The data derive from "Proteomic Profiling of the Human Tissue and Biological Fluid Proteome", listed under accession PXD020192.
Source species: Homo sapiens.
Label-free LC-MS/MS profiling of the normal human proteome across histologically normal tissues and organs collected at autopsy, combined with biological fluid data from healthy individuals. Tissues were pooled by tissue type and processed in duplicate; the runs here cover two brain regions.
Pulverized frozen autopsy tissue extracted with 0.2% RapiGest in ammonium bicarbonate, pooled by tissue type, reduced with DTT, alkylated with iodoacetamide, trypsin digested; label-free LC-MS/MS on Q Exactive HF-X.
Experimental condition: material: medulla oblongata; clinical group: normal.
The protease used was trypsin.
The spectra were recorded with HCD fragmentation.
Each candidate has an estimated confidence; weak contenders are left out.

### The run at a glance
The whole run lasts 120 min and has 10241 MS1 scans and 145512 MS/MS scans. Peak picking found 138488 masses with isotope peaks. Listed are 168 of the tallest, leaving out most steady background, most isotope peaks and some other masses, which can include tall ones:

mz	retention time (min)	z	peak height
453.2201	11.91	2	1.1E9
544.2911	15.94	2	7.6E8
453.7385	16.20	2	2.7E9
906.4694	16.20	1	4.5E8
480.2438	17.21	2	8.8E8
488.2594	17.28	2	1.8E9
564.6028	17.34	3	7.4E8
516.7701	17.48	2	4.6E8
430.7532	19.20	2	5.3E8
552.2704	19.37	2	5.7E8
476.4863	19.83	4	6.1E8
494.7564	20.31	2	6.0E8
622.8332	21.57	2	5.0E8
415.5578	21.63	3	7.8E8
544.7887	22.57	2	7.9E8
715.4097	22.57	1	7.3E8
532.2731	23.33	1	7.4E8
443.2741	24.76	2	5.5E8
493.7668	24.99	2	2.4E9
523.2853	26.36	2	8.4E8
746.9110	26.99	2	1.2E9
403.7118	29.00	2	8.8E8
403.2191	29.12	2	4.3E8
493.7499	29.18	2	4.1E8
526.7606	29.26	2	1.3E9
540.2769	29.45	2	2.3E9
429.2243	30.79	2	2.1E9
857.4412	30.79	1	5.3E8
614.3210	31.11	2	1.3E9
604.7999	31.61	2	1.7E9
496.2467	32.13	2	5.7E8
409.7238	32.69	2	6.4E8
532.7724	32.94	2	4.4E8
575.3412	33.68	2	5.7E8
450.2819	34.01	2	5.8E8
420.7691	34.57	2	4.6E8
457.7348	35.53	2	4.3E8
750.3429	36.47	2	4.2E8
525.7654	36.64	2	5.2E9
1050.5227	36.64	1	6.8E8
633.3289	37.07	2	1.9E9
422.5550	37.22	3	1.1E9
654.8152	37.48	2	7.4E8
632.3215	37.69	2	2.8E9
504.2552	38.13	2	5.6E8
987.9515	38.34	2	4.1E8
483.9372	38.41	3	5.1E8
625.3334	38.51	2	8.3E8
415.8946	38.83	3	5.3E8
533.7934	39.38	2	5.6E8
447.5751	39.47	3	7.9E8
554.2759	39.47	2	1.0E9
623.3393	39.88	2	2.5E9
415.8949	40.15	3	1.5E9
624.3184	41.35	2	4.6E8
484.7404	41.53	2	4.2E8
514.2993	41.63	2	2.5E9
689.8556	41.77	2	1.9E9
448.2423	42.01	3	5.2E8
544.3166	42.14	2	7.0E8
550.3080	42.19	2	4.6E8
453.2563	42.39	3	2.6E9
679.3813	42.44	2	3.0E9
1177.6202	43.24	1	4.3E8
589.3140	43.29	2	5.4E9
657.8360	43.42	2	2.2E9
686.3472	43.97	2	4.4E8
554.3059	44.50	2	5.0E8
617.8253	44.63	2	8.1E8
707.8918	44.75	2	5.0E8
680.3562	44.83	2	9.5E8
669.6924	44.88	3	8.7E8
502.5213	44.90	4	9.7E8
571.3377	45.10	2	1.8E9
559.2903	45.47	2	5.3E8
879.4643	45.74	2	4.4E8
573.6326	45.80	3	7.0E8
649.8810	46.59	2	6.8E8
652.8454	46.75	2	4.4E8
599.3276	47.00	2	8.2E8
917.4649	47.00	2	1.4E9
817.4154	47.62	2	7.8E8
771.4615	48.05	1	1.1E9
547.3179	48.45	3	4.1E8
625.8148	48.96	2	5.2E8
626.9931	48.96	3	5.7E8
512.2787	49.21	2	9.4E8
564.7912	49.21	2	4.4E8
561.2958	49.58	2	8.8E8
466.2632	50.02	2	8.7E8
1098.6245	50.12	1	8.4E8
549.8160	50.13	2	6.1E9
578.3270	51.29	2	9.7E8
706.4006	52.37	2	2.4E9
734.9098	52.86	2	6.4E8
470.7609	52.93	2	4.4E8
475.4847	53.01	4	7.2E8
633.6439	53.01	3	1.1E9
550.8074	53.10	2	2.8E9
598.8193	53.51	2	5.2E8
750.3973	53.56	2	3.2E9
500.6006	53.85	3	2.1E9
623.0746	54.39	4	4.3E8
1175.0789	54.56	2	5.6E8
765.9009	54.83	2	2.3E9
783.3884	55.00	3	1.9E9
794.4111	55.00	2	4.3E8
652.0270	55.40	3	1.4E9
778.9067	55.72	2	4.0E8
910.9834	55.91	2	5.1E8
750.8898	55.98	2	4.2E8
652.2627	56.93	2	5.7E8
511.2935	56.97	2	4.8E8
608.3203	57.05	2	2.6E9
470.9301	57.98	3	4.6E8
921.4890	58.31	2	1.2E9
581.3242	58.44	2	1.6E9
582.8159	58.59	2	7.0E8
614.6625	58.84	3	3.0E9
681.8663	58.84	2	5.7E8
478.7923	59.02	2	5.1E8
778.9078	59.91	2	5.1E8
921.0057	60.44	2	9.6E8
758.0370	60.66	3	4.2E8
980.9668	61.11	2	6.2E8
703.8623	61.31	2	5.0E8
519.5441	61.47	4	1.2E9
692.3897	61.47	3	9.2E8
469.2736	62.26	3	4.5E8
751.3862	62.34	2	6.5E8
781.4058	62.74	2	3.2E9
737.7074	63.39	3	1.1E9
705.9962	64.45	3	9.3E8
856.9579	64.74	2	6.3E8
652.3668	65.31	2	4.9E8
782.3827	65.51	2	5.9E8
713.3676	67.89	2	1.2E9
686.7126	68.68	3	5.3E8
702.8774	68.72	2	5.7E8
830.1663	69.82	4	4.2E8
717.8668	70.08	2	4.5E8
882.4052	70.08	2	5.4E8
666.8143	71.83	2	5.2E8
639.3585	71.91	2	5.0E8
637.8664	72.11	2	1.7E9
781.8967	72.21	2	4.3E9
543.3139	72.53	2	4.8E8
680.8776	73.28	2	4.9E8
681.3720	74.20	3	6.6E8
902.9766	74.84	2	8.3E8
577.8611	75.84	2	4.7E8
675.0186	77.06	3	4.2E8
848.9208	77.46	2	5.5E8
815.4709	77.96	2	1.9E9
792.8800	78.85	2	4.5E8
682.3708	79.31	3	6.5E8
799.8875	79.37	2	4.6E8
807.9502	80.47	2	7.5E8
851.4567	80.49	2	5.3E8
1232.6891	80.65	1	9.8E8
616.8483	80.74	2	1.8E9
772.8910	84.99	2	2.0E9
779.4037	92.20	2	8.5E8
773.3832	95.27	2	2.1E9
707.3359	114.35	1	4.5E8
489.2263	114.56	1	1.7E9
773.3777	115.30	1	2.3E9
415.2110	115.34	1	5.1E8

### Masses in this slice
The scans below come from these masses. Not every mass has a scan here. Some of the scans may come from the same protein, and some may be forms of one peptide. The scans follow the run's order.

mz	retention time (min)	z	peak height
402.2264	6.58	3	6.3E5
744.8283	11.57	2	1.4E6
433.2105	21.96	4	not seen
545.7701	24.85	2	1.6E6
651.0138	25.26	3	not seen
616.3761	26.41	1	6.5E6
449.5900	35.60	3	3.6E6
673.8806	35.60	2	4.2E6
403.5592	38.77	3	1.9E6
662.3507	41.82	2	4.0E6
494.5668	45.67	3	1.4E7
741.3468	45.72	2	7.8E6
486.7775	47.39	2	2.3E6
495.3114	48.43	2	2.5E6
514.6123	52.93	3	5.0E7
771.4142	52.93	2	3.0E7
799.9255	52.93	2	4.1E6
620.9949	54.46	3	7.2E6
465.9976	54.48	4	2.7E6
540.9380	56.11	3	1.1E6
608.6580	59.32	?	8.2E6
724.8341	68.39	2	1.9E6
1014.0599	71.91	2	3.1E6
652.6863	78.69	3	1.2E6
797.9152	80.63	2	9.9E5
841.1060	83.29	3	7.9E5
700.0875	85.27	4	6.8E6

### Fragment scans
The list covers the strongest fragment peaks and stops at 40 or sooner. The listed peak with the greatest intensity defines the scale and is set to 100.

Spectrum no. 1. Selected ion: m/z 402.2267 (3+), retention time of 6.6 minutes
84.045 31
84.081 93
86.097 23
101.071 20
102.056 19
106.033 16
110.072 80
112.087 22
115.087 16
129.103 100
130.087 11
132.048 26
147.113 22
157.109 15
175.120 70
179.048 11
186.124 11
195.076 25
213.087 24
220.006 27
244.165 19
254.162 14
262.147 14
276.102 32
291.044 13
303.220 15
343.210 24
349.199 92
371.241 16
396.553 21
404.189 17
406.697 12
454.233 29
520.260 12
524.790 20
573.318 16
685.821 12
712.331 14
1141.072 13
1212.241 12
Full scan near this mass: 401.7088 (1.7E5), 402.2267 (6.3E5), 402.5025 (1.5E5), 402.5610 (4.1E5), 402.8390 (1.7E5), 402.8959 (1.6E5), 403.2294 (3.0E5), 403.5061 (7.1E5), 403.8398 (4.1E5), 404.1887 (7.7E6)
Matched peaks:
175.120  y1 +R
371.241  y3 +PV
186.124  y3²⁺
343.210  y6²⁺ +GTR
524.790  y9²⁺ +PHE
254.162  b2 +RP
520.260  b4 +HE
157.109  y1-H2O
396.553  prec-NH3³⁺
84.045  imm(E-H2O)
102.056  imm(E)
110.072  imm(H)
112.087  imm(R-NH3)
Possible peptides:
1) RPHEGTRPVR	almost certain
From: Coronin-1A (CORO1A, P31146)

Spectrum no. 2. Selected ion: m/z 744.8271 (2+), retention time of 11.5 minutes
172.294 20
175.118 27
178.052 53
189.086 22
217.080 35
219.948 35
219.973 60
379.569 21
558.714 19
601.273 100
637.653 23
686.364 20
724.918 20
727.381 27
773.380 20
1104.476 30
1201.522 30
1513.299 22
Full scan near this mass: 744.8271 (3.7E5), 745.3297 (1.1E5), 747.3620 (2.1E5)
Matched peaks:
175.118  y1 +R
686.364  y8
773.380  y9 +S
1104.476  y13
1201.522  y14 +P
601.273  y14²⁺
217.080  b2 +SE
189.086  a2
Possible peptides:
1) SEAPGGGC(+57.02)SSGGAAPAR	highly likely
From: Sodium- and chloride-dependent GABA transporter 3 (SLC6A11, P48066)

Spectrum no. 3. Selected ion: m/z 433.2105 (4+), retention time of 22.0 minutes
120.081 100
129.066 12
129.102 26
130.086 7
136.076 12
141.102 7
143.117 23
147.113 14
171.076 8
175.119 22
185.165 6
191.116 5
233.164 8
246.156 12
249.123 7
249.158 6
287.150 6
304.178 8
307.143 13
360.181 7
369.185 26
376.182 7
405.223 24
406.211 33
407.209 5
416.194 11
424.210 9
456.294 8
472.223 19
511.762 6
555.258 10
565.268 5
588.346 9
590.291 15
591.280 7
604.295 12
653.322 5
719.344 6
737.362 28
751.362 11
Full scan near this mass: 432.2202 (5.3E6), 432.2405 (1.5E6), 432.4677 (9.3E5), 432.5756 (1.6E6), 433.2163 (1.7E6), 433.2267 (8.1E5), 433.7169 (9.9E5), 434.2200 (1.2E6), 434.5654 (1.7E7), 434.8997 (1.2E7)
Matched peaks: none
Possible peptides: unassigned

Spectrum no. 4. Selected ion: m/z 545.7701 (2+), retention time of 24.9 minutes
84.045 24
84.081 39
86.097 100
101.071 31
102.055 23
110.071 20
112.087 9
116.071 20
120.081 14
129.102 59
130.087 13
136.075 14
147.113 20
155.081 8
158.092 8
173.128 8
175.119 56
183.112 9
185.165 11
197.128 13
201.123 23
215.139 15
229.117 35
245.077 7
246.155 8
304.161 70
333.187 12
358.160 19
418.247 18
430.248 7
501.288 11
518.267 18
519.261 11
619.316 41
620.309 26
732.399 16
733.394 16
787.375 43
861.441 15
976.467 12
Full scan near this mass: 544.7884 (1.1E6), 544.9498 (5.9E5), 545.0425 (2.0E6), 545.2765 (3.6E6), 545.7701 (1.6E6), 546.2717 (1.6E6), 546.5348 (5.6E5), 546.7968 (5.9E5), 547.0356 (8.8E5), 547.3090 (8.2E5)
Matched peaks:
175.119  y1 +R
304.161  y2 +E
787.375  b6
158.092  y1-NH3
84.045  imm(E-H2O)
86.097  imm(L/I)
102.055  imm(E)
112.087  imm(R-NH3)
Possible peptides:
1) RLELC(+57.02)DER	less likely
From: Cytochrome b-c1 complex subunit 6, mitochondrial (UQCRH, P07919), if the peptide is right

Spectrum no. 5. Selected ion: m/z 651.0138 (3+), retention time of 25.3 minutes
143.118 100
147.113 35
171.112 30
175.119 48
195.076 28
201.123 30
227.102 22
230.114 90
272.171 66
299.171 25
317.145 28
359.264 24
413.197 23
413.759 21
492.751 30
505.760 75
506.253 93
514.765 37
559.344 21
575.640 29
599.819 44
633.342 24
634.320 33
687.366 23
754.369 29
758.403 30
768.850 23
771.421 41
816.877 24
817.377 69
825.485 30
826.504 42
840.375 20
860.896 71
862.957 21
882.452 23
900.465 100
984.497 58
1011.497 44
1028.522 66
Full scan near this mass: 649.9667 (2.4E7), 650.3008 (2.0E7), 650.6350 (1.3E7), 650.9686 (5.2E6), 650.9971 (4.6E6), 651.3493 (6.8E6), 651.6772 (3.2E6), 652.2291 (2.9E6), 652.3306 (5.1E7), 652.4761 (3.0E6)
Matched peaks: none
Possible peptides: not identified

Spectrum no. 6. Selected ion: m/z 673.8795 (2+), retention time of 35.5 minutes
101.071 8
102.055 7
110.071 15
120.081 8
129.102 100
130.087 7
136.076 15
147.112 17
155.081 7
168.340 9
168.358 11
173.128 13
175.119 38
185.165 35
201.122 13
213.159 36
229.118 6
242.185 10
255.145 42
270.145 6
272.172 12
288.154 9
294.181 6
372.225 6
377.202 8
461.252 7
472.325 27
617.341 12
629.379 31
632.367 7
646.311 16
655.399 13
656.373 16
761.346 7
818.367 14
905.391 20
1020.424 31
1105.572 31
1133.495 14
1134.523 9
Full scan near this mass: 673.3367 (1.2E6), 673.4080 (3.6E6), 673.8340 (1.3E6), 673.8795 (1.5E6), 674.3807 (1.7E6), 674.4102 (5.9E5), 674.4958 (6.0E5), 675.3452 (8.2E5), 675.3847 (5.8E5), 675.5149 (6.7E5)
Matched peaks:
147.112  y1 +K
377.202  y3 +TE
1105.572  y11
617.341  y12²⁺ +K
242.185  b2 +LK
129.102  y1-H2O
130.087  y1-NH3
102.055  imm(E)
Possible peptides:
1) LKSDGTIAAITEK	highly likely
From: Sodium- and chloride-dependent GABA transporter 3 (SLC6A11, P48066)

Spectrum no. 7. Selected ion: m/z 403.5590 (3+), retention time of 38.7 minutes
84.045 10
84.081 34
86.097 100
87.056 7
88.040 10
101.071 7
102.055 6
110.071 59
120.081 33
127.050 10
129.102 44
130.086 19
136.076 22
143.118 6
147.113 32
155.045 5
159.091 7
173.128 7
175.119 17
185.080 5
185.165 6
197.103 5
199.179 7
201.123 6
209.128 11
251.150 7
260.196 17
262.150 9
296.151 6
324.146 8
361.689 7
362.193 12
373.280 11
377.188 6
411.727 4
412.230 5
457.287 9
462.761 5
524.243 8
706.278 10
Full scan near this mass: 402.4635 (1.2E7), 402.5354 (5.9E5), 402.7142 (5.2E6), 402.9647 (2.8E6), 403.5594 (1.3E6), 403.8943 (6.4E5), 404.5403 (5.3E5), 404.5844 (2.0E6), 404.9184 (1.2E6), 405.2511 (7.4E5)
Matched peaks:
147.113  y1 +K
260.196  y2 +L
373.280  y3 +I
462.761  y8²⁺
129.102  y1-H2O
130.086  y1-NH3
155.045  b2-NH3
706.278  b7-NH3
251.150  internal LH
84.045  imm(E-H2O)
84.081  imm(K-NH3)
86.097  imm(L/I)
87.056  imm(N)
88.040  imm(D)
102.055  imm(E)
110.071  imm(H)
Possible peptides:
1) GNLHEGDIILK	highly likely
From: Tight junction protein 2 (TJP2, Q9UDY2)

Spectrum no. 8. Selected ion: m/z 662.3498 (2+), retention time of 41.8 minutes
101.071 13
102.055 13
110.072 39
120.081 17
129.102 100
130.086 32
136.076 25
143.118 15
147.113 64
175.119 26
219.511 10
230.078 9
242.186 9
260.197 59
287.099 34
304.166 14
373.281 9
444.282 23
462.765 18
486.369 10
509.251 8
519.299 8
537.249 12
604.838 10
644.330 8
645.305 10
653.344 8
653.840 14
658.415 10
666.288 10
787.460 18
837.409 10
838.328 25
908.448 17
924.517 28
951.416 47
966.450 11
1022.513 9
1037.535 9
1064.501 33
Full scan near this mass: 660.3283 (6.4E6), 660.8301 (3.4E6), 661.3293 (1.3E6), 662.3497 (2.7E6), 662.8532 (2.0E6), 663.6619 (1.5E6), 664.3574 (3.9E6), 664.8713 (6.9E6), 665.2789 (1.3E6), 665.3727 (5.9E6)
Against scan 7, the neutral mass is about 115.03 Da heavier. Recurring here: scan 7's y1, y2, y3 and y8²⁺.
Matched peaks:
147.113  y1 +K
260.197  y2 +L
373.281  y3 +I
486.369  y4 +I
658.415  y6 +GD
787.460  y7 +E
924.517  y8 +H
462.765  y8²⁺
519.299  y9²⁺ +L
604.838  y11²⁺ +GN
287.099  b3 +DGN
537.249  b5 +LH
666.288  b6 +E
838.328  b8 +GD
951.416  b9 +I
1064.501  b10 +I
129.102  y1-H2O
130.086  y1-NH3
242.186  y2-H2O
509.251  a5
653.344  prec-H2O²⁺
653.840  prec-NH3²⁺
102.055  imm(E)
110.072  imm(H)
Possible peptides:
1) DGNLHEGDIILK	almost certain
From: Tight junction protein 2 (TJP2, Q9UDY2)

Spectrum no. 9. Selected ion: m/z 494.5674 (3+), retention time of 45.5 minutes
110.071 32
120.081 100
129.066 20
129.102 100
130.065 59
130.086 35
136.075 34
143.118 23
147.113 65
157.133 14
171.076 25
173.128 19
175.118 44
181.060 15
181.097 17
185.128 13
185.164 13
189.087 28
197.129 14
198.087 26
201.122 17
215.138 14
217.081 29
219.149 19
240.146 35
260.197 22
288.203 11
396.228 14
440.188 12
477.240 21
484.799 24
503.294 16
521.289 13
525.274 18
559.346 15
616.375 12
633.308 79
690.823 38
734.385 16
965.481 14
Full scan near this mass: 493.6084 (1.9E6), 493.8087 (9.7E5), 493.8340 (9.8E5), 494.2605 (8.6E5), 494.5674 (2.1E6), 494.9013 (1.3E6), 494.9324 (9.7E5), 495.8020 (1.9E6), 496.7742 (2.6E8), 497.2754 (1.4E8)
Matched peaks:
175.118  y1 +R
396.228  y6²⁺
525.274  y8²⁺ +EE
633.308  y10²⁺ +SE
690.823  y11²⁺ +D
217.081  b2 +TD
189.087  a2
120.081  imm(F)
Possible peptides:
1) TDSEEEIREAFR	highly likely
From: Calmodulin-1 (CALM1, P0DP23)

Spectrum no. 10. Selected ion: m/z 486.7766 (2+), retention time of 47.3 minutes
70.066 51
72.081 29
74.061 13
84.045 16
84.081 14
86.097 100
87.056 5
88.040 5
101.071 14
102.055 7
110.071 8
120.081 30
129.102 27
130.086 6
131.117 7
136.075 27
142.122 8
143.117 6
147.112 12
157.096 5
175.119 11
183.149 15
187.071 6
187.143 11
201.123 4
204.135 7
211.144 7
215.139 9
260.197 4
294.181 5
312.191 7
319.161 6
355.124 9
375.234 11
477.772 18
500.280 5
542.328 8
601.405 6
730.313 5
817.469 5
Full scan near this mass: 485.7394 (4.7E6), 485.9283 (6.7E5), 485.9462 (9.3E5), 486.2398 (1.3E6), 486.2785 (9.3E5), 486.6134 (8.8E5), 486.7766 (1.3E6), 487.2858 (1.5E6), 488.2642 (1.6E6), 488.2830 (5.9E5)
Matched peaks:
175.119  y1 +R
375.234  y3 +SL
601.405  y5 +LL
355.124  b4-NH3
101.071  a1
477.772  prec-H2O²⁺
84.045  imm(E-H2O)
86.097  imm(L/I)
102.055  imm(E)
Possible peptides:
1) QGGELLSLR	about even
From: Histidine--tRNA ligase, cytoplasmic (HARS1, P12081) (or a close relative), if the peptide is right

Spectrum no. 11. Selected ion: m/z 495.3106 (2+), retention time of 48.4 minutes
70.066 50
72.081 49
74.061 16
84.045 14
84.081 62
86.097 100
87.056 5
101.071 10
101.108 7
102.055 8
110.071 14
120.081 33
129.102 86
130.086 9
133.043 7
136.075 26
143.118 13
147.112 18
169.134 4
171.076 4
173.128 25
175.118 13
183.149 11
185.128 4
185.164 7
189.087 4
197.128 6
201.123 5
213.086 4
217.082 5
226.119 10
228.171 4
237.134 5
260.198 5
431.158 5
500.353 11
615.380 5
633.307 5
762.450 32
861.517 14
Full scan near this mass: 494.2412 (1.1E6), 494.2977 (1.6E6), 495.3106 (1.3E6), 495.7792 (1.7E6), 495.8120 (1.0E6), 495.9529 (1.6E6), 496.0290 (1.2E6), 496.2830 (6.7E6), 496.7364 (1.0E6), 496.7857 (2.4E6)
Matched peaks:
175.118  y1 +R
500.353  y4 +VII
615.380  y5 +D
762.450  y6 +F
861.517  y7 +V
228.171  b2 +KV
101.108  a1
72.081  imm(V)
84.081  imm(K-NH3)
86.097  imm(L/I)
120.081  imm(F)
Possible peptides:
1) KVFDVIIR	highly likely
From: Histidine--tRNA ligase, cytoplasmic (HARS1, P12081)

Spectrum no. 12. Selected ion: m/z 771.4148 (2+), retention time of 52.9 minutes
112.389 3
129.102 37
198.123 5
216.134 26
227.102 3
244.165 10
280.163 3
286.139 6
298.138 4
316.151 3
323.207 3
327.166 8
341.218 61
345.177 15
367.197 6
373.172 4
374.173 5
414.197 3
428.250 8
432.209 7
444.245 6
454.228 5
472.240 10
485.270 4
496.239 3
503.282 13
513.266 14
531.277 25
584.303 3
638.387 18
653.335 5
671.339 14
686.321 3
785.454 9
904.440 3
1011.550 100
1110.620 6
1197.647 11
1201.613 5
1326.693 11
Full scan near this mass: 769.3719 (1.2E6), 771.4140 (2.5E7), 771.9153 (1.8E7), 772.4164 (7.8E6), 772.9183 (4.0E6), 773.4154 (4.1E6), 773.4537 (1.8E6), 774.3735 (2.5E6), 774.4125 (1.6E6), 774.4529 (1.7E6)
Matched peaks:
244.165  y2 +PK
341.218  y3 +P
428.250  y4 +S
638.387  y6 +PL
785.454  y7 +F
1011.550  y9 +PE
1110.620  y10 +V
1197.647  y11 +S
1326.693  y12 +E
216.134  b2 +SK
345.177  b3 +E
432.209  b4 +S
531.277  b5 +V
904.440  b8 +PEF
1201.613  b11 +PLS
129.102  y1-H2O
323.207  y3-H2O
198.123  b2-H2O
327.166  b3-H2O
414.197  b4-H2O
513.266  b5-H2O
503.282  a5
227.102  internal PE
298.138  internal ESV-H2O
316.151  internal ESV
374.173  internal PEF
444.245  internal KESV
584.303  internal PEFPL
671.339  internal PEFPLS
Possible peptides:
1) SKESVPEFPLSPPK	almost certain
From: Stathmin (STMN1, P16949)

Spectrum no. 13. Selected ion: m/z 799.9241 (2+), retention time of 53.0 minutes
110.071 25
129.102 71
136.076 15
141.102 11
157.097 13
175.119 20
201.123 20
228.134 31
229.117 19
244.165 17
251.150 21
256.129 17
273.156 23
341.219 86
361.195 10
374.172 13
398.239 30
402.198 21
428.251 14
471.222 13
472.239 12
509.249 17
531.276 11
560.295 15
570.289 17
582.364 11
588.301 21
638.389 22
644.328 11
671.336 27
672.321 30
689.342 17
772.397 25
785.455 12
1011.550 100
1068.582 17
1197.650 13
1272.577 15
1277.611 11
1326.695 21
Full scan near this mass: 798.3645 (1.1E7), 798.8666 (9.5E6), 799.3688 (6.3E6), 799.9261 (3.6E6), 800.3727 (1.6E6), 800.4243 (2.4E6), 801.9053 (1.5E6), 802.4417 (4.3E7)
Compared with scan 12, this peptide measures about 57.02 Da heavier. Recurring here: scan 12's y2, y3, y4, y6, y7, y9, y11 and y12. Moved by the same mass: that scan's b2 to 273.156, b3 to 402.198, b5 to 588.301.
Matched peaks:
244.165  y2 +PK
341.219  y3 +P
428.251  y4 +S
638.389  y6 +PL
785.455  y7 +F
1011.550  y9 +PE
1197.650  y11 +SV
1326.695  y12 +E
273.156  b2 +(+57.02)-SK
402.198  b3 +E
588.301  b5 +SV
129.102  y1-H2O
256.129  b2-NH3
471.222  b4-H2O
570.289  b5-H2O
201.123  internal LS
374.172  internal PEF
671.336  internal PEFPLS
Possible peptides:
1) (+57.02)-SKESVPEFPLSPPK	more likely than not
2) SK(+57.02)ESVPEFPLSPPK	less likely
Positional isomers that this scan does not fully resolve.
From: Stathmin (STMN1, P16949), if the peptide is right

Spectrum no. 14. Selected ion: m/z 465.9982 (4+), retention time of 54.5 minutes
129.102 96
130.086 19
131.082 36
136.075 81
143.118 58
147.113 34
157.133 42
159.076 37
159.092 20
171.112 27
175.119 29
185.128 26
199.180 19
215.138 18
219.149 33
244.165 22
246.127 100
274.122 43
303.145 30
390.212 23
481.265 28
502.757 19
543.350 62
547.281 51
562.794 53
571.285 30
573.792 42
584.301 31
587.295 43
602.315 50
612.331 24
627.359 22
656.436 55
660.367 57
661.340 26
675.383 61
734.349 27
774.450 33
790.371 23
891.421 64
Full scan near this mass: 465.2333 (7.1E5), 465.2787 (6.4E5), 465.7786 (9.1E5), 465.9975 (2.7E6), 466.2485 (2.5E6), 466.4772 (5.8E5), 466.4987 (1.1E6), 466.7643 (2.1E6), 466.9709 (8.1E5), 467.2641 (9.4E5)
Matched peaks:
303.145  y2 +HF
790.371  y6
891.421  y7 +T
502.757  y8²⁺ +I
573.792  y10²⁺ +AA
602.315  b6
584.301  b6-H2O
Possible peptides:
1) LKSDGTIAAITEKETHF	highly likely
From: Sodium- and chloride-dependent GABA transporter 3 (SLC6A11, P48066)

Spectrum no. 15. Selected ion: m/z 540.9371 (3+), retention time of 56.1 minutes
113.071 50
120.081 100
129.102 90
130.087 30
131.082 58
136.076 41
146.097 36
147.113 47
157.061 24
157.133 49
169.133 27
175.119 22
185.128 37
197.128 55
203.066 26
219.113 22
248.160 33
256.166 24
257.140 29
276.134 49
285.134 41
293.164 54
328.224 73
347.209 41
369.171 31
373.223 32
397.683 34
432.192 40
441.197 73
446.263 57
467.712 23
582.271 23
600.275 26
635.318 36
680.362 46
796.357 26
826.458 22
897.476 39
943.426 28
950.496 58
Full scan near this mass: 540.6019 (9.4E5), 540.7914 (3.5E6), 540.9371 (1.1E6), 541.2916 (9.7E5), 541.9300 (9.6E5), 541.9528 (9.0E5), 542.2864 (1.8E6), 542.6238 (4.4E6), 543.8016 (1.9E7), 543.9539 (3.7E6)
Matched peaks:
203.066  b2 +SD
285.134  y2-H2O
120.081  imm(F)
Possible peptides:
1) SDGTIAAITEKETHF as its M+1 isotope	less likely
2) EVHDSESHQLALQK	less likely
More than one peptide fits the precursor and some of the fragments.
From: Sodium- and chloride-dependent GABA transporter 3 (SLC6A11, P48066), if the peptide is right

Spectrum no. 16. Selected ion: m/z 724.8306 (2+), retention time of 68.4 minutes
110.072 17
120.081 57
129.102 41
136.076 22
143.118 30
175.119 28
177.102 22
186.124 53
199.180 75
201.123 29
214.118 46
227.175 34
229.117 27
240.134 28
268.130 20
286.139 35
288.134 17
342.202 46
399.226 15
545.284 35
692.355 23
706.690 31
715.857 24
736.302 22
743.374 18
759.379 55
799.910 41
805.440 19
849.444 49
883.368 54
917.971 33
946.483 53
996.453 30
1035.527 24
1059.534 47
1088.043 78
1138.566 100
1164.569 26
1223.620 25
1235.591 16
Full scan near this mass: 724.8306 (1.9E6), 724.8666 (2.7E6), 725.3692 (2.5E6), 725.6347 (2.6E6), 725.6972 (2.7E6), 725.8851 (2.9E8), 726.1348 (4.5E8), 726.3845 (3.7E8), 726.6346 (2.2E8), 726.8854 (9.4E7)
Matched peaks:
175.119  y1 +R
736.302  y6
883.368  y7 +F
996.453  y8 +L
288.134  b3-H2O
177.102  a2
120.081  imm(F)
Possible peptides:
1) FGTFLFNC(+57.02)ESAR	highly likely
From: Myotubularin (MTM1, Q13496)

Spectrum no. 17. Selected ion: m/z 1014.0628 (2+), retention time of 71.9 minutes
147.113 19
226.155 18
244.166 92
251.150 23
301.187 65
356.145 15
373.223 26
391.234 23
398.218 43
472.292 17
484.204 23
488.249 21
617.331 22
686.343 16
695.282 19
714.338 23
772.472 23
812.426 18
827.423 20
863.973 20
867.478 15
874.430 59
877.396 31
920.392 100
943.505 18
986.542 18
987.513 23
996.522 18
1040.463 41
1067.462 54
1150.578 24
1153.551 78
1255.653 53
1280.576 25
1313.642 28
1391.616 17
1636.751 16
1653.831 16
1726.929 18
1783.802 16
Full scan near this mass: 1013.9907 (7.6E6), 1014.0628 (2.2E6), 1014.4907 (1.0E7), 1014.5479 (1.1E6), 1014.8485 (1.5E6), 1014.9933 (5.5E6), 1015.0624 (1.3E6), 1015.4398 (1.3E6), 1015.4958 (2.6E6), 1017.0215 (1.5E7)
Matched peaks:
147.113  y1 +K
301.187  y3 +PG
772.472  y7
1255.653  b12
1726.929  b16
863.973  b16²⁺
Possible peptides:
1) KAQDEGLLSDVVPFKVPGK	about even
From: Trifunctional enzyme subunit beta, mitochondrial (HADHB, P55084), if the peptide is right
Likely also present: VLGFC(+57.02)HYYLPEEQFPK, 2+, precursor 1013.99. Ions: y2 244.166, y3 391.234, b6 714.338, y7 874.430, b7 877.396, y8 987.513, b8 1040.463, y9 1150.578, b9 1153.551, y10 1313.642, b13 1636.751

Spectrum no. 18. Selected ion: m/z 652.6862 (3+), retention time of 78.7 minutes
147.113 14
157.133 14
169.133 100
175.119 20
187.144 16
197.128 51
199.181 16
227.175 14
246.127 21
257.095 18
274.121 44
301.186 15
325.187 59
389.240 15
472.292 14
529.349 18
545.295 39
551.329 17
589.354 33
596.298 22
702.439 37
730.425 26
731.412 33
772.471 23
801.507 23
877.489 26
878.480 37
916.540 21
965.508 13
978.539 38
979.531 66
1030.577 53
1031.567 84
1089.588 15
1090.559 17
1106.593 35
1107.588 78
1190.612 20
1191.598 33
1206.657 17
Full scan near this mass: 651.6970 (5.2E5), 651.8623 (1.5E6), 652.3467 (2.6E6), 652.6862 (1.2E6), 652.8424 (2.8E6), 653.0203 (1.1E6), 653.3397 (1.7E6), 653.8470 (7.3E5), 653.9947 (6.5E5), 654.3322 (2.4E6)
Matched peaks:
147.113  y1 +K
301.186  y3 +PG
772.471  y7
Possible peptides:
1) (+57.02)-AQDEGLLSDVVPFKVPGK	less likely
From: Trifunctional enzyme subunit beta, mitochondrial (HADHB, P55084), if the peptide is right

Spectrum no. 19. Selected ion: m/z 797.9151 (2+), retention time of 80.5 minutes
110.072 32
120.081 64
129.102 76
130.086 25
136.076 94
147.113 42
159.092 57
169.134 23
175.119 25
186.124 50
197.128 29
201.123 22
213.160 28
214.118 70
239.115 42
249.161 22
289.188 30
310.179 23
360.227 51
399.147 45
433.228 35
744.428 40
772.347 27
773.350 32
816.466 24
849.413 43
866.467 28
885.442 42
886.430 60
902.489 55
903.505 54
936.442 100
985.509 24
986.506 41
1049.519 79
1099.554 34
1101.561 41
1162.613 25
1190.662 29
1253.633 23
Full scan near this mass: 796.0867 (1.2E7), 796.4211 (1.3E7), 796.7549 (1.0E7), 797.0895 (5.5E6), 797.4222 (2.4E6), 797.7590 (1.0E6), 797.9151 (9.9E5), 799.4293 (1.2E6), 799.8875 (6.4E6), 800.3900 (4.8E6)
Matched peaks:
175.119  y1 +R
849.413  y8
936.442  y9 +S
1049.519  y10 +L
1162.613  y11 +L
433.228  b3 +VFW
120.081  imm(F)
159.092  imm(W)
Possible peptides:
1) VFWLLSGSDSQVTR	highly likely
From: Threonine synthase-like 2 (THNSL2, Q86YJ6)

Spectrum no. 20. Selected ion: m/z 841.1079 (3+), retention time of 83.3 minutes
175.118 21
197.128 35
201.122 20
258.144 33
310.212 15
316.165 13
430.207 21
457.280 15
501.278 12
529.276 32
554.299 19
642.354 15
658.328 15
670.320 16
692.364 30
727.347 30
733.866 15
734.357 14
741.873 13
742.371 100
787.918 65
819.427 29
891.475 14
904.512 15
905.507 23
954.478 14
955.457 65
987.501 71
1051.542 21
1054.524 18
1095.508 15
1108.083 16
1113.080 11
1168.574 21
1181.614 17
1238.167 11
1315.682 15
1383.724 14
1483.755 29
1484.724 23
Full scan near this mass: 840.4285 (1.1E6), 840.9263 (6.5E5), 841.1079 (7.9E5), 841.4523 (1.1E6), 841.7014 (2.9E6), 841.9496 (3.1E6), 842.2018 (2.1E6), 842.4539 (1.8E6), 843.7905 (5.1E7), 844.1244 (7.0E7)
Matched peaks: none
Possible peptides: unassigned

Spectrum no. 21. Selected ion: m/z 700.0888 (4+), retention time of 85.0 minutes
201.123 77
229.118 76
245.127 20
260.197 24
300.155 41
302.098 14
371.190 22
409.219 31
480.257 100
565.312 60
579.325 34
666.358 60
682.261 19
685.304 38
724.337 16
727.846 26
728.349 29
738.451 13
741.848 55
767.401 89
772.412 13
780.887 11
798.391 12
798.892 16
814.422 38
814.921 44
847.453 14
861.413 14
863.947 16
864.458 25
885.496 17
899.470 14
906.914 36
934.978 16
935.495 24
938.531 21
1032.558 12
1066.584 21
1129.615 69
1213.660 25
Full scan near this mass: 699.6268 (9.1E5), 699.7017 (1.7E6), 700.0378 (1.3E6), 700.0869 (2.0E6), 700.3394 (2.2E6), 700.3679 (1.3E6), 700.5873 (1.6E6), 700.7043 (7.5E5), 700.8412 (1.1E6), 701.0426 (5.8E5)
Matched peaks:
409.219  y3 +FSR
480.257  y4 +A
579.325  y5 +V
666.358  y6 +S
767.401  y7 +T
245.127  y2-NH3
371.190  internal QEL
Possible peptides:
1) ADQELLMYSH(+57.02)DNIIC(+57.02)GITSVAFSR	less likely
2) ADQELLM(+57.02)YSHDNIIC(+57.02)GITSVAFSR	less likely
3) (+57.02)-ADQELLMYSHDNIIC(+57.02)GITSVAFSR	less likely
Positional isomers that this scan does not fully resolve.
From: Guanine nucleotide-binding protein G(I)/G(S)/G(T) subunit beta-2 (GNB2, P62879), if the peptide is right

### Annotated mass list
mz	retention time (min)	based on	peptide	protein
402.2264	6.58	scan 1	RPHEGTRPVR	CORO1A
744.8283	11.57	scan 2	SEAPGGGC(+57.02)SSGGAAPAR	SLC6A11
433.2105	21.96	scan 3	unknown	-
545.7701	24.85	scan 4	RLELC(+57.02)DER (only a guess)	UQCRH, if the peptide is right
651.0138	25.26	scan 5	unknown	-
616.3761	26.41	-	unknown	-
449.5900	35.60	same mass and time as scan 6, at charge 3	LKSDGTIAAITEK	SLC6A11
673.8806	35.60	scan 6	LKSDGTIAAITEK	SLC6A11
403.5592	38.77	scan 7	GNLHEGDIILK	TJP2
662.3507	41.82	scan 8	DGNLHEGDIILK	TJP2
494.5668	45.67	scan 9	TDSEEEIREAFR	CALM1
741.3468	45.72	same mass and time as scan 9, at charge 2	TDSEEEIREAFR	CALM1
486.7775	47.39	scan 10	QGGELLSLR (only a guess)	HARS1 (or a close relative), if the peptide is right
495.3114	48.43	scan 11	KVFDVIIR	HARS1
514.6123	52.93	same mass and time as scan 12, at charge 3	SKESVPEFPLSPPK	STMN1
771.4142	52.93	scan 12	SKESVPEFPLSPPK	STMN1
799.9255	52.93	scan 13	(+57.02)-SKESVPEFPLSPPK (uncertain)	STMN1, if the peptide is right
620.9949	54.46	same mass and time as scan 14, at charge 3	LKSDGTIAAITEKETHF	SLC6A11
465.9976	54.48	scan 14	LKSDGTIAAITEKETHF	SLC6A11
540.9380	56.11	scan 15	SDGTIAAITEKETHF as its M+1 isotope (only a guess)	SLC6A11, if the peptide is right
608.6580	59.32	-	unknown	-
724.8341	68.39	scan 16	FGTFLFNC(+57.02)ESAR	MTM1
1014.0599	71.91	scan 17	KAQDEGLLSDVVPFKVPGK (uncertain)	HADHB, if the peptide is right
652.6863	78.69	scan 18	(+57.02)-AQDEGLLSDVVPFKVPGK (only a guess)	HADHB, if the peptide is right
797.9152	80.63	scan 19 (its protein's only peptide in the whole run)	VFWLLSGSDSQVTR	THNSL2 (rests on one peptide)
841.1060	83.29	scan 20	unknown	-
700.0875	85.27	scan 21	ADQELLMYSH(+57.02)DNIIC(+57.02)GITSVAFSR (only a guess)	GNB2, if the peptide is right

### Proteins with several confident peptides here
- Scans 2, 6 and 14: 3 peptides of Sodium- and chloride-dependent GABA transporter 3 (SLC6A11, P48066). These scans cover residues 21-37 and 616-632 of its 632 residues. Scan 15 may belong here too.
- Scans 7 and 8: 2 peptides of Tight junction protein 2 (TJP2, Q9UDY2). These scans cover residues 341-352 of its 1190 residues.